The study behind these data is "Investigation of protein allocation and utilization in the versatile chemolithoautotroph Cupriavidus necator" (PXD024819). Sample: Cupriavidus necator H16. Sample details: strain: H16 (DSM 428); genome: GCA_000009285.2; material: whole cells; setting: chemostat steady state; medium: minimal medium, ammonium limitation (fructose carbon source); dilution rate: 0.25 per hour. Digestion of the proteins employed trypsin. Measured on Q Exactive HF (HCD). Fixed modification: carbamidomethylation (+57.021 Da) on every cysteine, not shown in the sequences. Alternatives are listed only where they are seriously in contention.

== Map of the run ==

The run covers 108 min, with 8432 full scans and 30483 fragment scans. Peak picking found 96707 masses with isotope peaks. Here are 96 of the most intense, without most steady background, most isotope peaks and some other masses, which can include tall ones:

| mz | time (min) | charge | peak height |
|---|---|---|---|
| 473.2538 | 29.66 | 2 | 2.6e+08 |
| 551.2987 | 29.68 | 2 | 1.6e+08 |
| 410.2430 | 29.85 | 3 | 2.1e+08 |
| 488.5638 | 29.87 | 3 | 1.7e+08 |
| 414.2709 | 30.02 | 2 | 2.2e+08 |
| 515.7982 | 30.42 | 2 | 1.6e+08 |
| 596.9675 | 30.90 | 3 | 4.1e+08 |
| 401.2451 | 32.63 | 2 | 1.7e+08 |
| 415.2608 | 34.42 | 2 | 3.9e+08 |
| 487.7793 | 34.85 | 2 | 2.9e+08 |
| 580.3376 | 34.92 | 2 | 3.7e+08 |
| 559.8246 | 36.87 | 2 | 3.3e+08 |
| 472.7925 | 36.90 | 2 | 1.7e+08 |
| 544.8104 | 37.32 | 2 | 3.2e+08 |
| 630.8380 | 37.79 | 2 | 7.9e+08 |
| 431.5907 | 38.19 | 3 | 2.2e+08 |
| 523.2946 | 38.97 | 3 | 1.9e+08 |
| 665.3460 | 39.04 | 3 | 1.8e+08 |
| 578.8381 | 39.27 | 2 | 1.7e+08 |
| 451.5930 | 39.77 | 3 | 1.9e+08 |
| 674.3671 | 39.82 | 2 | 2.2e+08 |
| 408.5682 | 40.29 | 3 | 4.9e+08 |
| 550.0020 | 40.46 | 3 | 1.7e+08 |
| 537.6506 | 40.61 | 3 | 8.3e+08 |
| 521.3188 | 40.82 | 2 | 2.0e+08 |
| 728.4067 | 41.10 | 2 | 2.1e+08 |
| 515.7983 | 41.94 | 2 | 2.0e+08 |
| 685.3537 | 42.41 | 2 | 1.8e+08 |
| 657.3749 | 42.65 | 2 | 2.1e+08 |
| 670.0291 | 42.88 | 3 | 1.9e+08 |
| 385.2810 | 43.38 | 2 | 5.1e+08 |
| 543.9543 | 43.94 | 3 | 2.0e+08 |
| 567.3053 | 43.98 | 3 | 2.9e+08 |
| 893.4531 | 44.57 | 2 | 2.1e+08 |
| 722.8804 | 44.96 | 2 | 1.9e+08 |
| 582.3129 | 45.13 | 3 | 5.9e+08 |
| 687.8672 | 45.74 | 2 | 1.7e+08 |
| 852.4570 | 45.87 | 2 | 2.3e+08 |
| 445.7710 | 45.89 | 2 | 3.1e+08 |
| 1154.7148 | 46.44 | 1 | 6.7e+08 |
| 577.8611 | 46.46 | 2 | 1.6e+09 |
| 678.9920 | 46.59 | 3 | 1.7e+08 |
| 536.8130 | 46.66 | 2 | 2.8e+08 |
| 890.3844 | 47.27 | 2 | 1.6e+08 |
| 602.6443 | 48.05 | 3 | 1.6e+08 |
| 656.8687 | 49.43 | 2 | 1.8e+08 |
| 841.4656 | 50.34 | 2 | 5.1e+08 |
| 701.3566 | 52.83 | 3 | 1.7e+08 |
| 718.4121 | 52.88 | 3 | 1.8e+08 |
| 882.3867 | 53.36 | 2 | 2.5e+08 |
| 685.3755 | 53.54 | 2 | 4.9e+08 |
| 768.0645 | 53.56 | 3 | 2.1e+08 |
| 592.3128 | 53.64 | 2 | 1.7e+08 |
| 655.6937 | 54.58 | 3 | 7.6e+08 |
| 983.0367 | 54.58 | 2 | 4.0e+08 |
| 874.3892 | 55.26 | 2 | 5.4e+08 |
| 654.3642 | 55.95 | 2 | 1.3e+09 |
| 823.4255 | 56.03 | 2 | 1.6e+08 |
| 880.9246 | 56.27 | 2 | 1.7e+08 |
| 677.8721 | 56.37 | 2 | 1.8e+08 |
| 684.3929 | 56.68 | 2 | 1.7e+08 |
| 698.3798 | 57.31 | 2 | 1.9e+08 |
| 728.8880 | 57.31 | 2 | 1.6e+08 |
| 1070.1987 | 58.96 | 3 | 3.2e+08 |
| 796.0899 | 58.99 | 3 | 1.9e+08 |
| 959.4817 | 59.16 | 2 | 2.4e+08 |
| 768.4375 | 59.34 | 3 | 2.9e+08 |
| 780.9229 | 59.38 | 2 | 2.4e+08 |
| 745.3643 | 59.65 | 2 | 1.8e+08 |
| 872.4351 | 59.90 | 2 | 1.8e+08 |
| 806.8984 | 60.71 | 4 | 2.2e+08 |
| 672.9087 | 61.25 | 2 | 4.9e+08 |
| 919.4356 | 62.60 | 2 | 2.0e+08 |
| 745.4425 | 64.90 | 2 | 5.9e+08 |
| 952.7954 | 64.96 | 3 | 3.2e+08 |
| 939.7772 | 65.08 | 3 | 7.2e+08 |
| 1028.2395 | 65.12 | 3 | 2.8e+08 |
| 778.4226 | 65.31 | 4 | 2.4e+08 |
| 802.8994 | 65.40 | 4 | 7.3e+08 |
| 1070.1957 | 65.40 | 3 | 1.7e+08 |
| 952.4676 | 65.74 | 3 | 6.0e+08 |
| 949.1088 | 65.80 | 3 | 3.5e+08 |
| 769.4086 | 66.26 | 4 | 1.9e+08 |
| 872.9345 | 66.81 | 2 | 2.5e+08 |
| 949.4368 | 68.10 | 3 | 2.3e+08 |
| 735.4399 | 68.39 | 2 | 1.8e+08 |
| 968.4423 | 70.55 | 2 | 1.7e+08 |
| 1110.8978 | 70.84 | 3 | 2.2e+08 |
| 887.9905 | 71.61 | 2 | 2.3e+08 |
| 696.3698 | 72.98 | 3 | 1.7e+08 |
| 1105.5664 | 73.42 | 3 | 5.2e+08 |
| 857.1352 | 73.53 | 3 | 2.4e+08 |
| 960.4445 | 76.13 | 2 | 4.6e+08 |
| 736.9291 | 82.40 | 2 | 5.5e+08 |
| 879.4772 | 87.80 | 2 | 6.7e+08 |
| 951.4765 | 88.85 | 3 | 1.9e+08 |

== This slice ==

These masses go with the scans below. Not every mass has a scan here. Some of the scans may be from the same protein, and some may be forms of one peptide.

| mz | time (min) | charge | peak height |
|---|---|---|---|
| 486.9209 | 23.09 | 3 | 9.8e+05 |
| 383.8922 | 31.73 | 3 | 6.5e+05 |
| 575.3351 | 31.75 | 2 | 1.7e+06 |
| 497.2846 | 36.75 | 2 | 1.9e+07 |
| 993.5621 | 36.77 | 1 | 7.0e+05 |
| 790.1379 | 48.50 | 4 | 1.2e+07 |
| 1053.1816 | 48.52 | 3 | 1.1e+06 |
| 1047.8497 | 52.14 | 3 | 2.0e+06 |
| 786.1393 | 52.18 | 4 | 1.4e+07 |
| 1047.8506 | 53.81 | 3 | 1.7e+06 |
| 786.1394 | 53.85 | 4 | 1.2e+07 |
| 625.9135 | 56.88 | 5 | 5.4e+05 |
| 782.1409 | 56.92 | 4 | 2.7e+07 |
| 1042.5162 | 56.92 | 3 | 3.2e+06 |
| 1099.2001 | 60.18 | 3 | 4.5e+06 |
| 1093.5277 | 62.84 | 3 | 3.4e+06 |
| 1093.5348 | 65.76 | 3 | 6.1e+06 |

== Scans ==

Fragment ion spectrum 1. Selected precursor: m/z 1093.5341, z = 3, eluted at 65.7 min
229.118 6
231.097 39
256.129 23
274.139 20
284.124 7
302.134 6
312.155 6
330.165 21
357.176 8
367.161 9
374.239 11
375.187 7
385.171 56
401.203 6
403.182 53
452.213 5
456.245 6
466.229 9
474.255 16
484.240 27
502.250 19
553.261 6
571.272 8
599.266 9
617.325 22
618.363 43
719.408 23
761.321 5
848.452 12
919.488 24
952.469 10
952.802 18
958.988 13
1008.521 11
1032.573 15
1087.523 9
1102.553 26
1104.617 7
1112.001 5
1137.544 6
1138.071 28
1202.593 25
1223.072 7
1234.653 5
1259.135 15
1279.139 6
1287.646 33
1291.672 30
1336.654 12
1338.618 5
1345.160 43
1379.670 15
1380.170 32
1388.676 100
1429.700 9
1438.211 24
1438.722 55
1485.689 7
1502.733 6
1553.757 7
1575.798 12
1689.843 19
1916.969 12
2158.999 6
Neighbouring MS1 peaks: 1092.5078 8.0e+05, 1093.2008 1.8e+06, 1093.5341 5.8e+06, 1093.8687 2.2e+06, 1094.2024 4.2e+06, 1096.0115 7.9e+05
Candidates, best first:
1. TATEVSN(deam)GLEAGMVNINHFGMALAETPFGGIK via the M+1 peak [90%]
What each peak is: 1388.676 [y27^2+], 385.171 [b4-H2O], 1438.722 [y28^2+ 13C], 403.182 [b4], 618.363 [y6], 1345.160 [y26^2+], 231.097 [int TE], 1287.646 [y25^2+], 1380.170 [y27-NH3^2+], 1291.672 [y13], 1138.071 [y22^2+], 484.240 [b5-H2O], 1102.553 [y21^2+], 1202.593 [y23^2+], 919.488 [y9], 1438.211 [y28^2+], 256.129 [b3-H2O], 719.408 [y7], 330.165 [int TEV], 274.139 [b3], 502.250 [b5], 1689.843 [y16], 474.255 [a5], 1259.135 [y24^2+], 1379.670 [y27-H2O^2+], 1032.573 [y10], 958.988 [y18^2+], 1575.798 [y15], 1336.654 [y26-NH3^2+], 1916.969 [y18], 848.452 [y8], 374.239 [y4], 1008.521 [y19^2+], 1087.523 [prec-NH3^3+], 1429.700 [y28-NH3^2+], 571.272 [b6-H2O], 284.124 [int ATE-H2O], 375.187 [a4], 401.203 [int ATEV], 312.155 [int TEV-H2O], 302.134 [int ATE], 1502.733 [y29^2+], 1279.139 [y25-NH3^2+], 229.118 [int EV], 1234.653 [y12]

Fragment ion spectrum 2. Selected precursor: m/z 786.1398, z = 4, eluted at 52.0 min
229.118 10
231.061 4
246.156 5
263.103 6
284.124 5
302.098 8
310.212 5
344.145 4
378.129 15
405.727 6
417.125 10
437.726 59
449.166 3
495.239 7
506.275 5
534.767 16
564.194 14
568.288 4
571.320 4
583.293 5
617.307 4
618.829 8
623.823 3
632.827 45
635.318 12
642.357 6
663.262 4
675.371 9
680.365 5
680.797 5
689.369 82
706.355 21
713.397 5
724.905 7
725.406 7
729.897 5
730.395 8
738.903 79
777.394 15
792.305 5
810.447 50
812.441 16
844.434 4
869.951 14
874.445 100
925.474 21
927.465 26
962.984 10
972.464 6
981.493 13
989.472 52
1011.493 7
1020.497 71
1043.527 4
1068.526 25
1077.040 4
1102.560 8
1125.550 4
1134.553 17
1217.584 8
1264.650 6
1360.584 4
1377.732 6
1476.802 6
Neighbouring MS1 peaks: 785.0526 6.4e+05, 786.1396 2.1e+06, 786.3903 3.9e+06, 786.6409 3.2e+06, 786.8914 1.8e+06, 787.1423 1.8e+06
Candidates, best first:
1. RVTMELGGHSPVLVFDDADIDPAAEM(ox)LAR [99%]
What each peak is: 874.445 [y8], 689.369 [b13^2+], 738.903 [b14^2+], 1020.497 [b19^2+], 437.726 [y8^2+], 989.472 [y9], 810.447 [y8-CH4SO], 632.827 [b12^2+], 927.465 [b17^2+], 1068.526 [b10], 925.474 [y9-CH4SO], 706.355 [y6], 1134.553 [b21^2+], 812.441 [b15^2+], 534.767 [b10^2+], 777.394 [y7], 378.129 [int FDD], 869.951 [b16^2+], 981.493 [b9], 635.318 [y5], 417.125 [int DDAD], 229.118 [int DI], 962.984 [b18^2+], 302.098 [int DDA], 1217.584 [y11], 730.395 [b6], 1102.560 [y10], 1011.493 [b19-H2O^2+], 495.239 [y9^2+], 1377.732 [b13], 642.357 [y6-CH4SO], 405.727 [y8-CH4SO^2+], 263.103 [int FD], 1476.802 [b14], 1264.650 [b12], 713.397 [y7-CH4SO], 506.275 [y4], 583.293 [b11^2+], 729.897 [b14-H2O^2+], 284.124 [int DPA], 310.212 [int PVL], 246.156 [y2], 680.365 [b13-H2O^2+], 617.307 [b5], 1077.040 [b20^2+], 231.061 [int DD], 1125.550 [b21-H2O^2+], 344.145 [int DID], 844.434 [b8], 571.320 [y5-CH4SO], 449.166 [int FDDA], 623.823 [b12-H2O^2+]

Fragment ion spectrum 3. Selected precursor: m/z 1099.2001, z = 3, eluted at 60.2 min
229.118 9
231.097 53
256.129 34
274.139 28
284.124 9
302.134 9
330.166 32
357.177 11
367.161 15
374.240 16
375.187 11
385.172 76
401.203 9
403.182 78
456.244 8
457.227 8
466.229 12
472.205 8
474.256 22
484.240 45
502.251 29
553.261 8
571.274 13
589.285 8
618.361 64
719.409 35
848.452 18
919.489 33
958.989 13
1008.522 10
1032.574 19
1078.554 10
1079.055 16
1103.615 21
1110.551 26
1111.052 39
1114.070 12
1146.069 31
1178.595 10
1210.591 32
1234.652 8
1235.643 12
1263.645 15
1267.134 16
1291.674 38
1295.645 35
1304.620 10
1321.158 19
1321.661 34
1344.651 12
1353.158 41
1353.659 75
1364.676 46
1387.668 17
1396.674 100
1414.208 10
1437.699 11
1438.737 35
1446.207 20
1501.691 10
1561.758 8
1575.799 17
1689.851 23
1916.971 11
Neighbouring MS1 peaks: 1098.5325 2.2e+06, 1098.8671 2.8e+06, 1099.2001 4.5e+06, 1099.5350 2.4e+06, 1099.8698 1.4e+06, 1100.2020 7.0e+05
Candidates, best first:
1. TATEVSN(deam)GLEAGM(ox)VNINHFGMALAETPFGGIK via the M+2 peak [90%]
What each peak is: 1396.674 [y27^2+], 403.182 [b4], 385.172 [b4-H2O], 1353.659 [y26^2+ 13C], 618.361 [y6], 231.097 [int TE], 1364.676 [y27-CH4SO^2+], 484.240 [b5-H2O], 1353.158 [y26^2+], 1111.052 [y21^2+ 13C], 1291.674 [y13], 719.409 [y7], 1295.645 [y25^2+], 1438.737 [y14], 256.129 [b3-H2O], 1321.661 [y26-CH4SO^2+ 13C], 919.489 [y9], 1210.591 [y23^2+], 330.166 [int TEV], 1146.069 [y22^2+], 502.251 [b5], 274.139 [b3], 1110.551 [y21^2+], 1689.851 [y16], 474.256 [a5], 1103.615 [y11], 1446.207 [y28^2+], 1032.574 [y10], 1321.158 [y26-CH4SO^2+], 848.452 [y8], 1575.799 [y15], 1387.668 [y27-H2O^2+], 374.240 [y4], 1079.055 [y21-CH4SO^2+ 13C], 1267.134 [y24^2+], 1263.645 [y25-CH4SO^2+], 571.274 [b6-H2O], 958.989 [y18^2+], 1344.651 [y26-NH3^2+], 1114.070 [y22-CH4SO^2+], 1916.971 [y18], 1437.699 [y28-NH3^2+], 375.187 [a4], 1078.554 [y21-CH4SO^2+], 1008.522 [y19^2+], 1178.595 [y23-CH4SO^2+], 1414.208 [y28-CH4SO^2+], 401.203 [int ATEV], 302.134 [int ATE], 284.124 [int ATE-H2O], 229.118 [int EV], 1234.652 [y12], 589.285 [b6]

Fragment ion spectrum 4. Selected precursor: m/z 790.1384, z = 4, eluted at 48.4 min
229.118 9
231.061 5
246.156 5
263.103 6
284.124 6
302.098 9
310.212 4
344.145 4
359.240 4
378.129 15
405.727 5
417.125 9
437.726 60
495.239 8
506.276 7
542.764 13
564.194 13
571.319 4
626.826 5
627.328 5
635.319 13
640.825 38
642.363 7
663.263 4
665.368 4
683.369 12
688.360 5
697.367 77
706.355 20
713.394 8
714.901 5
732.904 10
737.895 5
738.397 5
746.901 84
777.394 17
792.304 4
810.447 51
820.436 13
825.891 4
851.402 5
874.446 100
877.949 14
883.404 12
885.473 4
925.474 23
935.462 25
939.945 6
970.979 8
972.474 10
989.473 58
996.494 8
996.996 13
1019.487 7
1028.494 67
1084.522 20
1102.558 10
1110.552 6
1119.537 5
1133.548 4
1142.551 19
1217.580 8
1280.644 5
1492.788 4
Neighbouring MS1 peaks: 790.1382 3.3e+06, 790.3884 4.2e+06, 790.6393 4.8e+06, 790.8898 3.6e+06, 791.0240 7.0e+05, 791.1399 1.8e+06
Compared with scan 2, the neutral mass is about 15.99 Da heavier. Shared peaks include that scan's y6, y7, y8, y8^2+, y9, y9^2+, y10 and y11. Moved by the same mass, divided by the ion's charge: that scan's b10 to 1084.522, b10^2+ to 542.764, b12 to 1280.644, b12^2+ to 640.825, b13^2+ to 697.367.
Candidates, best first:
1. RVTM(ox)ELGGHSPVLVFDDADIDPAAEM(ox)LAR [99%]
What each peak is: 874.446 [y8], 746.901 [b14^2+], 697.367 [b13^2+], 1028.494 [b19^2+], 437.726 [y8^2+], 989.473 [y9], 810.447 [y8-CH4SO], 640.825 [b12^2+], 935.462 [b17^2+], 925.474 [y9-CH4SO], 706.355 [y6], 1084.522 [b10], 1142.551 [b21^2+], 777.394 [y7], 378.129 [int FDD], 877.949 [b16^2+], 542.764 [b10^2+], 820.436 [b15^2+], 635.319 [y5], 1102.558 [y10], 417.125 [int DDAD], 229.118 [int DI], 302.098 [int DDA], 970.979 [b18^2+], 713.394 [y7-CH4SO], 495.239 [y9^2+], 1217.580 [y11], 1019.487 [b19-H2O^2+], 506.276 [y4], 284.124 [int DPA], 263.103 [int FD], 1280.644 [b12], 405.727 [y8-CH4SO^2+], 246.156 [y2], 231.061 [int DD], 738.397 [b14-H2O^2+ 13C], 688.360 [b13-H2O^2+], 737.895 [b14-H2O^2+], 310.212 [int PVL], 571.319 [y5-CH4SO], 344.145 [int DID], 1133.548 [b21-H2O^2+], 359.240 [y3], 1492.788 [b14]

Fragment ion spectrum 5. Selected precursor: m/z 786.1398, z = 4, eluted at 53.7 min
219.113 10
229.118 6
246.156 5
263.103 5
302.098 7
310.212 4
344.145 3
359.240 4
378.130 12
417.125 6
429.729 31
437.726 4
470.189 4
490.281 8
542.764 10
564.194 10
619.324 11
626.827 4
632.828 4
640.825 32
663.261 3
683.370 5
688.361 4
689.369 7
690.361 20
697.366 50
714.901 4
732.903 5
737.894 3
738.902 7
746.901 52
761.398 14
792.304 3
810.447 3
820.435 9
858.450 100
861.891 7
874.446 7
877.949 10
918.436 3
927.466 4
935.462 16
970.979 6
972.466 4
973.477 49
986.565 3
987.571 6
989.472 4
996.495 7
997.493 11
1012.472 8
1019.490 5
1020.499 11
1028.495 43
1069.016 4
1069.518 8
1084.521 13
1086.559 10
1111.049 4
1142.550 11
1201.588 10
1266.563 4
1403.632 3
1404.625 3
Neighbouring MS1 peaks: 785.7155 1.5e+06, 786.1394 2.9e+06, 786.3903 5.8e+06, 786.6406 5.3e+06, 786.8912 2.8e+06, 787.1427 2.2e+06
Against scan 4, the neutral mass is about 15.99 Da lighter. The peaks in common include scan 4's b15^2+, b16^2+, b17^2+, b18^2+, b19^2+, b21^2+, y2 and y3. Shifted by that mass: scan 4's y4 to 490.281, y5 to 619.324, y6 to 690.361, y7 to 761.398, y8 to 858.450.
Candidates, best first:
1. RVTM(ox)ELGGHSPVLVFDDADIDPAAEMLAR [99%]
What each peak is: 858.450 [y8], 746.901 [b14^2+], 697.366 [b13^2+], 973.477 [y9], 1028.495 [b19^2+], 640.825 [b12^2+], 429.729 [y8^2+], 690.361 [y6], 935.462 [b17^2+], 761.398 [y7], 1084.521 [b10], 378.130 [int FDD], 619.324 [y5], 997.493 [b9], 1142.550 [b21^2+], 542.764 [b10^2+], 877.949 [b16^2+], 1086.559 [y10], 1201.588 [y11], 820.435 [b15^2+], 490.281 [y4], 302.098 [int DDA], 229.118 [int DI], 417.125 [int DDAD], 970.979 [b18^2+], 263.103 [int FD], 246.156 [y2], 1019.490 [b19-H2O^2+], 972.466 [y18-NH3^2+], 310.212 [int PVL], 359.240 [y3], 688.361 [b13-H2O^2+], 737.894 [b14-H2O^2+], 344.145 [int DID]

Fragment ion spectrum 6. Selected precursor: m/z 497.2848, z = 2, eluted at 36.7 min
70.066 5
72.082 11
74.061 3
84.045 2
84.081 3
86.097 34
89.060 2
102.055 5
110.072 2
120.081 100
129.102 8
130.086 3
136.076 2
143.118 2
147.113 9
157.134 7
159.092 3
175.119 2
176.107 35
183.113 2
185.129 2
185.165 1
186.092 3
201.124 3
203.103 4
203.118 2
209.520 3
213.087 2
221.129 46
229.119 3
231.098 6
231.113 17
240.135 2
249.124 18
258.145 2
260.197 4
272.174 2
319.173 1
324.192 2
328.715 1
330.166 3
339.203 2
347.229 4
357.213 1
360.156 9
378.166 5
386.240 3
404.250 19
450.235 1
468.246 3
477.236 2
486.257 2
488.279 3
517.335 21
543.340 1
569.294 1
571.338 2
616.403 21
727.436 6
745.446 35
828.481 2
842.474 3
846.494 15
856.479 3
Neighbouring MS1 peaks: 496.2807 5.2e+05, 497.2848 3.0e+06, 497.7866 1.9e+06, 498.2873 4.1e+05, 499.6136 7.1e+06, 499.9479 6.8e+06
Candidates, best first:
1. FTEVIGSIK [99%]
What each peak is: 120.081 [immonium F], 221.129 [a2], 745.446 [y7], 86.097 [immonium L/I], 517.335 [y5], 616.403 [y6], 404.250 [y4], 249.124 [b2], 231.113 [b2-H2O], 846.494 [y8], 72.082 [immonium V], 360.156 [b3-H2O], 147.113 [y1], 129.102 [y1-H2O], 231.098 [int TE], 727.436 [y7-H2O], 378.166 [b3], 102.055 [immonium E], 203.103 [int TE-CO], 260.197 [y2], 347.229 [y3], 330.166 [int TEV], 84.081 [immonium K-NH3], 201.124 [int SI], 74.061 [immonium T], 229.119 [int EV], 488.279 [prec-H2O^2+], 386.240 [y4-H2O], 130.086 [y1-NH3], 258.145 [int IGS], 213.087 [int TE-H2O], 240.135 [int IGS-H2O], 828.481 [y8-H2O], 84.045 [immonium E-H2O], 183.113 [int SI-H2O], 477.236 [b4], 357.213 [int VIGS]

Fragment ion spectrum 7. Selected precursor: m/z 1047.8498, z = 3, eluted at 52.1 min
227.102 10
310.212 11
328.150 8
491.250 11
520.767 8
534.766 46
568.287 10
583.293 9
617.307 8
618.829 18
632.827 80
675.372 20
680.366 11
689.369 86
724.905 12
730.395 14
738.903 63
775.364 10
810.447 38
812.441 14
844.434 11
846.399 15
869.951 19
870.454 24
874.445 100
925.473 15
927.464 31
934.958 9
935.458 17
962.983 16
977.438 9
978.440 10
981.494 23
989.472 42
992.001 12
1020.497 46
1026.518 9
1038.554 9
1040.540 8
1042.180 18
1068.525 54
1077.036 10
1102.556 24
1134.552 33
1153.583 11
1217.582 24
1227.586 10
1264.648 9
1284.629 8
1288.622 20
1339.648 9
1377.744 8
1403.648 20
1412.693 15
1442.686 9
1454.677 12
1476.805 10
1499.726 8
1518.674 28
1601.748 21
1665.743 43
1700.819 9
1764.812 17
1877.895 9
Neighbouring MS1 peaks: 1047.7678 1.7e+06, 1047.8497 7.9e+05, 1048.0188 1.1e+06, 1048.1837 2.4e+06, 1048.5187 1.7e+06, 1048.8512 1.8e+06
The same neutral mass as scan 2, at another charge and at about the same time. Recurring here: scan 2's b18^2+, b19^2+, b20^2+, b21^2+, y8, y9, y10 and y11.
Candidates, best first:
1. RVTMELGGHSPVLVFDDADIDPAAEM(ox)LAR [99%]
What each peak is: 874.445 [y8], 689.369 [b13^2+], 632.827 [b12^2+], 738.903 [b14^2+], 1068.525 [b10], 534.766 [b10^2+], 1020.497 [b19^2+], 1665.743 [y15], 989.472 [y9], 810.447 [y8-CH4SO], 1134.552 [b21^2+], 927.464 [b17^2+], 1518.674 [y14], 1102.556 [y10], 1217.582 [y11], 870.454 [b16^2+ 13C], 981.494 [b9], 1601.748 [y15-CH4SO], 1288.622 [y12], 1403.648 [y13], 869.951 [b16^2+], 1042.180 [prec-NH3^3+], 1764.812 [y16], 962.983 [b18^2+], 925.473 [y9-CH4SO], 730.395 [b6], 812.441 [b15^2+], 1454.677 [y14-CH4SO], 491.250 [b9^2+], 844.434 [b8], 1153.583 [y11-CH4SO], 680.366 [b13-H2O^2+], 310.212 [int PVL], 1476.805 [b14], 1077.036 [b20^2+], 1038.554 [y10-CH4SO], 1700.819 [y16-CH4SO], 1264.648 [b12], 1877.895 [y17], 583.293 [b11^2+], 1339.648 [y13-CH4SO], 1026.518 [prec-CH4SO^3+], 617.307 [b5]

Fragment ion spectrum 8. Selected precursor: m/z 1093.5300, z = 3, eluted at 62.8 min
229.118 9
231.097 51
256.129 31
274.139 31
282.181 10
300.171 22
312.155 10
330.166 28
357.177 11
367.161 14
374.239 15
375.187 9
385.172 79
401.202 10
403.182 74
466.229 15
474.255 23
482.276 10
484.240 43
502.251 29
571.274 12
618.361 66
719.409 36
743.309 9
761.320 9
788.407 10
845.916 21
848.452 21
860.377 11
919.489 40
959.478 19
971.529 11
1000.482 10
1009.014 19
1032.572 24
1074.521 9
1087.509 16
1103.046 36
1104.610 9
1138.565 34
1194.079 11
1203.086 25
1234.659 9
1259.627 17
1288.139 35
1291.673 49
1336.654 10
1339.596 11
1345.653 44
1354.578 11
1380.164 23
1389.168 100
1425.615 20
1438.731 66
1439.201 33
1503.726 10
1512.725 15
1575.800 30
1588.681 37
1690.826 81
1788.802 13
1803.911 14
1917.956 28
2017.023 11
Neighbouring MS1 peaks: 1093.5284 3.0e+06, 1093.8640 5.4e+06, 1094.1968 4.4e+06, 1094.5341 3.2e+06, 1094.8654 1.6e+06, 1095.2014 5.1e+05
Candidates, best first:
1. TATEVSN(deam)GLEAGMVNIN(deam)HFGMALAETPFGGIK [99%]
What each peak is: 1389.168 [y27^2+], 1690.826 [y16], 385.172 [b4-H2O], 403.182 [b4], 618.361 [y6], 1438.731 [y14], 231.097 [int TE], 1291.673 [y13], 1345.653 [y26^2+], 484.240 [b5-H2O], 919.489 [y9], 1103.046 [y21^2+], 719.409 [y7], 1288.139 [y25^2+], 1138.565 [y22^2+], 256.129 [b3-H2O], 274.139 [b3], 1575.800 [y15], 502.251 [b5], 330.166 [int TEV], 1917.956 [y18], 1203.086 [y23^2+], 1032.572 [y10], 1380.164 [y27-H2O^2+], 474.255 [a5], 845.916 [y16^2+], 848.452 [y8], 1009.014 [y19^2+], 959.478 [y18^2+], 1259.627 [y24^2+], 374.239 [y4], 1803.911 [y17], 571.274 [b6-H2O], 2017.023 [y19], 1194.079 [y23-H2O^2+], 788.407 [y15^2+], 1336.654 [y26-H2O^2+], 401.202 [int ATEV], 312.155 [int TEV-H2O], 375.187 [a4], 229.118 [int EV], 1234.659 [y12]

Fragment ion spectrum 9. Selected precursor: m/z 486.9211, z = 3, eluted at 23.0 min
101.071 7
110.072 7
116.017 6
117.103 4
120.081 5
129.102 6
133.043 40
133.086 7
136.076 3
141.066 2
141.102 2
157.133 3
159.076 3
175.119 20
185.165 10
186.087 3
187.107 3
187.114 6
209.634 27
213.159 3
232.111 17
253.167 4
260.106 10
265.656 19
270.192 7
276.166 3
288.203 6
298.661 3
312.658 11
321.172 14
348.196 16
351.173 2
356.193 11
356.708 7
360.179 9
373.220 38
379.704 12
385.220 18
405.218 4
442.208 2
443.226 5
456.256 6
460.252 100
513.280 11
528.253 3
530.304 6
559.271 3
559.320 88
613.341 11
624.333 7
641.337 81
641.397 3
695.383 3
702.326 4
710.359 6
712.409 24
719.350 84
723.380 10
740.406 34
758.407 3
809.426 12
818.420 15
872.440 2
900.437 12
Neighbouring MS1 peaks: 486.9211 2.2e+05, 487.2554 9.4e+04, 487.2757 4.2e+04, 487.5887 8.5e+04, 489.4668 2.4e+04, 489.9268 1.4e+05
Candidates, best first:
1. LRN(deam)AGQVCVSPTR [99%]
What each peak is: 460.252 [y4], 559.320 [y5], 719.350 [y6], 641.337 [b6], 133.043 [immonium C(cam)], 373.220 [y3], 740.406 [b7], 712.409 [a7], 175.119 [y1], 385.220 [b3], 232.111 [int VC-CO], 818.420 [y7], 321.172 [b6^2+], 900.437 [b8], 613.341 [a6], 312.658 [b6-NH3^2+], 356.193 [y3-NH3], 513.280 [b5], 723.380 [b7-NH3], 260.106 [int VC], 360.179 [y6^2+], 270.192 [b2], 101.071 [immonium Q], 456.256 [b4], 187.114 [y3^2+], 443.226 [y4-NH3], 702.326 [y6-NH3], 253.167 [b2-NH3], 186.087 [int GQ], 187.107 [int VS], 276.166 [y2], 351.173 [y6-H2O^2+], 872.440 [a8], 442.208 [b8-NH3^2+]

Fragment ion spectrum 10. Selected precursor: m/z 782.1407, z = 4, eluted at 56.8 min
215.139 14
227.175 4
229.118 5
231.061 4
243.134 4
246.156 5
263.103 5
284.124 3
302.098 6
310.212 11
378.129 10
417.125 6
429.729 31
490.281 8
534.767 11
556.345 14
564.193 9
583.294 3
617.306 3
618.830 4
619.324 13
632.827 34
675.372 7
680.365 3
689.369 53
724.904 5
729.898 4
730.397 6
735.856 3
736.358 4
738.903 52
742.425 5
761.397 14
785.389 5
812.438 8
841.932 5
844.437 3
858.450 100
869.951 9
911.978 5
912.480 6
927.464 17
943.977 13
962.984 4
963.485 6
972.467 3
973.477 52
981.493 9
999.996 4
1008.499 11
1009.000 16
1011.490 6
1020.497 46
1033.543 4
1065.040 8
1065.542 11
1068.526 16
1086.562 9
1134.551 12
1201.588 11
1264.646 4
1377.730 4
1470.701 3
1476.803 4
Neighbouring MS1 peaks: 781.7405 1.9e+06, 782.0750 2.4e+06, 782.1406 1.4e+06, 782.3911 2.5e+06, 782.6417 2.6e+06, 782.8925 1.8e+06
Compared with scan 7, this peptide measures about 15.99 Da lighter. Recurring here: that scan's b14, b14^2+, b15^2+, b16^2+, b17^2+, b18^2+, b19^2+ and b21^2+. Shifted by that mass: scan 7's y8 to 858.450, y9 to 973.477, y10 to 1086.562, y11 to 1201.588.
Candidates, best first:
1. RVTMELGGHSPVLVFDDADIDPAAEMLAR [99%]
What each peak is: 858.450 [y8], 689.369 [b13^2+], 738.903 [b14^2+], 973.477 [y9], 1020.497 [b19^2+], 632.827 [b12^2+], 429.729 [y8^2+], 927.464 [b17^2+], 1068.526 [b10], 215.139 [int EL-CO], 761.397 [y7], 556.345 [int PVLVF], 619.324 [y5], 1134.551 [b21^2+], 534.767 [b10^2+], 310.212 [int PVL], 1201.588 [y11], 378.129 [int FDD], 869.951 [b16^2+], 1086.562 [y10], 981.493 [b9], 490.281 [y4], 812.438 [b15^2+], 963.485 [b9-H2O], 1011.490 [b19-H2O^2+], 417.125 [int DDAD], 730.397 [b6], 302.098 [int DDA], 229.118 [int DI], 263.103 [int FD], 246.156 [y2], 962.984 [b18^2+], 729.898 [b14-H2O^2+], 1264.646 [b12], 1377.730 [b13], 1476.803 [b14], 243.134 [int EL], 231.061 [int DD], 617.306 [b5], 284.124 [int DPA], 844.437 [b8], 583.294 [b11^2+], 972.467 [y18-NH3^2+], 680.365 [b13-H2O^2+]

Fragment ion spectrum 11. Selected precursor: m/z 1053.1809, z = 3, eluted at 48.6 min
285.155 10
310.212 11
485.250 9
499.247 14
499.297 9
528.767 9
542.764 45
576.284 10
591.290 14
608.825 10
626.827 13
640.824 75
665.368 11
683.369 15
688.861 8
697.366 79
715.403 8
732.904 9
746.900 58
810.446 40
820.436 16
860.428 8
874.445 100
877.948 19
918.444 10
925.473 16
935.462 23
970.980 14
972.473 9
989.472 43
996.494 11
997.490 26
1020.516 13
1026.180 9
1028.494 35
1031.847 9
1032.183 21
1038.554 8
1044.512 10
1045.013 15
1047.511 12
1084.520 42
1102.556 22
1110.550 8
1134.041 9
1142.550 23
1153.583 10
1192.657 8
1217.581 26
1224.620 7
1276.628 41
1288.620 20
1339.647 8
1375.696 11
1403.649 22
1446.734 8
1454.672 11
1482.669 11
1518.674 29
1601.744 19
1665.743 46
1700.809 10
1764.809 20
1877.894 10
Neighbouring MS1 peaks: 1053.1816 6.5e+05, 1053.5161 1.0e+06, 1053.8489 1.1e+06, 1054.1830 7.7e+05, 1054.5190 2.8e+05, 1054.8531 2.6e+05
The same neutral mass as scan 4, in a different charge state and at about the same time. The peaks in common include that scan's b17^2+, b18^2+, b19^2+, b21^2+, y8, y9, y10 and y11.
Candidates, best first:
1. RVTM(ox)ELGGHSPVLVFDDADIDPAAEM(ox)LAR [99%]
What each peak is: 874.445 [y8], 697.366 [b13^2+], 640.824 [b12^2+], 746.900 [b14^2+], 1665.743 [y15], 542.764 [b10^2+], 989.472 [y9], 1084.520 [b10], 810.446 [y8-CH4SO], 1028.494 [b19^2+], 1518.674 [y14], 997.490 [b9], 1217.581 [y11], 935.462 [b17^2+], 1142.550 [b21^2+], 1102.556 [y10], 1403.649 [y13], 1032.183 [prec-CH4SO^3+ 13C], 1764.809 [y16], 1288.620 [y12], 1601.744 [y15-CH4SO], 877.948 [b16^2+], 820.436 [b15^2+], 925.473 [y9-CH4SO], 970.980 [b18^2+], 499.247 [b9^2+], 591.290 [b11^2+], 1020.516 [b10-CH4SO], 1047.511 [prec-NH3^3+], 310.212 [int PVL], 1454.672 [y14-CH4SO], 1153.583 [y11-CH4SO], 1877.894 [y17], 1700.809 [y16-CH4SO], 1031.847 [prec-CH4SO^3+], 1134.041 [b21-NH3^2+], 860.428 [b8], 1339.647 [y13-CH4SO], 1038.554 [y10-CH4SO], 1224.620 [y12-CH4SO]

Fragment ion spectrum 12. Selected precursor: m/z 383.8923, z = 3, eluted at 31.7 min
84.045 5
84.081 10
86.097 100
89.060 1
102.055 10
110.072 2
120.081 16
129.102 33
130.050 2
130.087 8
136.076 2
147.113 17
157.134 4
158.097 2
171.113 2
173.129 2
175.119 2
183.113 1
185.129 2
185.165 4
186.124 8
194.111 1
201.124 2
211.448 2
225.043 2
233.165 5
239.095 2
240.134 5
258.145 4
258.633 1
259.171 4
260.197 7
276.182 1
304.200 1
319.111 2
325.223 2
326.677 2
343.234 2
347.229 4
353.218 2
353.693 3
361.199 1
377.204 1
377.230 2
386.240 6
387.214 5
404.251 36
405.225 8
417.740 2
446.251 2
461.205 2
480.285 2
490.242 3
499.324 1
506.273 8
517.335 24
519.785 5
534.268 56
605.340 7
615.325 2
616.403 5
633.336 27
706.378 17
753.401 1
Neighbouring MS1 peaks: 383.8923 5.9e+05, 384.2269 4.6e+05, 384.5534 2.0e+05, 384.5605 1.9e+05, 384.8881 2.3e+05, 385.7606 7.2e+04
Against scan 6, the neutral mass is about 156.10 Da heavier. Shared peaks include scan 6's y1, y2, y3, y4, y5 and y6. Shifted by that mass: scan 6's b2 to 405.225 (b3 here), b3 to 534.268 (b4 here), b4 to 633.336 (b5 here).
Candidates, best first:
1. RFTEVIGSIK [99%]
What each peak is: 86.097 [immonium L/I], 534.268 [b4], 404.251 [y4], 129.102 [y1-H2O], 633.336 [b5], 517.335 [y5], 147.113 [y1], 120.081 [immonium F], 102.055 [immonium E], 84.081 [immonium K-NH3], 405.225 [b3], 506.273 [a4], 130.087 [y1-NH3], 605.340 [a5], 260.197 [y2], 386.240 [y4-H2O], 84.045 [immonium E-H2O], 387.214 [b3-H2O], 240.134 [int IGS-H2O], 616.403 [y6], 258.145 [int IGS], 259.171 [y5^2+], 347.229 [y3], 173.129 [int SI-CO], 615.325 [b5-H2O], 377.230 [a3], 201.124 [int SI], 171.113 [int IG], 499.324 [y5-H2O], 194.111 [b3-H2O^2+], 183.113 [int SI-H2O], 258.633 [b4-H2O^2+], 276.182 [a2]

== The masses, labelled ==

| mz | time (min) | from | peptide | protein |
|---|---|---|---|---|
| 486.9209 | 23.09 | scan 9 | LRN(deam)AGQVCVSPTR | gabD4 |
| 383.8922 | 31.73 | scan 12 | RFTEVIGSIK | gabD4 |
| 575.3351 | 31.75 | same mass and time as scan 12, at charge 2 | RFTEVIGSIK | gabD4 |
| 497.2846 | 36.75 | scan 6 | FTEVIGSIK | gabD4 |
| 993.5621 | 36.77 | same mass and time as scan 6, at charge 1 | FTEVIGSIK | gabD4 |
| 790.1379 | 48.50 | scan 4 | RVTM(ox)ELGGHSPVLVFDDADIDPAAEM(ox)LAR | gabD4 |
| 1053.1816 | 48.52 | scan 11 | RVTM(ox)ELGGHSPVLVFDDADIDPAAEM(ox)LAR | gabD4 |
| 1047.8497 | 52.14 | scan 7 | RVTMELGGHSPVLVFDDADIDPAAEM(ox)LAR | gabD4 |
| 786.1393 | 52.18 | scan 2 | RVTMELGGHSPVLVFDDADIDPAAEM(ox)LAR | gabD4 |
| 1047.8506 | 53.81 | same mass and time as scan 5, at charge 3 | RVTM(ox)ELGGHSPVLVFDDADIDPAAEMLAR | gabD4 |
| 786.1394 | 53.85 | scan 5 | RVTM(ox)ELGGHSPVLVFDDADIDPAAEMLAR | gabD4 |
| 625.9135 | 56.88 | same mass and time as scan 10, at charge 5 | RVTMELGGHSPVLVFDDADIDPAAEMLAR | gabD4 |
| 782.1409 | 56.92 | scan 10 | RVTMELGGHSPVLVFDDADIDPAAEMLAR | gabD4 |
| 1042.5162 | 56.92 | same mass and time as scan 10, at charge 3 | RVTMELGGHSPVLVFDDADIDPAAEMLAR | gabD4 |
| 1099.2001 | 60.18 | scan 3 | TATEVSN(deam)GLEAGM(ox)VNINHFGMALAETPFGGIK via the M+2 peak | gabD4 |
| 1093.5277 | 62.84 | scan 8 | TATEVSN(deam)GLEAGMVNIN(deam)HFGMALAETPFGGIK | gabD4 |
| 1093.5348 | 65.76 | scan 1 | TATEVSN(deam)GLEAGMVNINHFGMALAETPFGGIK via the M+1 peak | gabD4 |

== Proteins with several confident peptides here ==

- Scans 1, 2, 3, 4, 5, 6, 7, 8, 9, 10, 11 and 12: 5 peptides of NAD-dependent succinate-semialdehyde dehydrogenase (gabD4, Q0JZI5). These scans cover residues 245-273, 276-288, 302-311 and 419-450 of its 475 residues.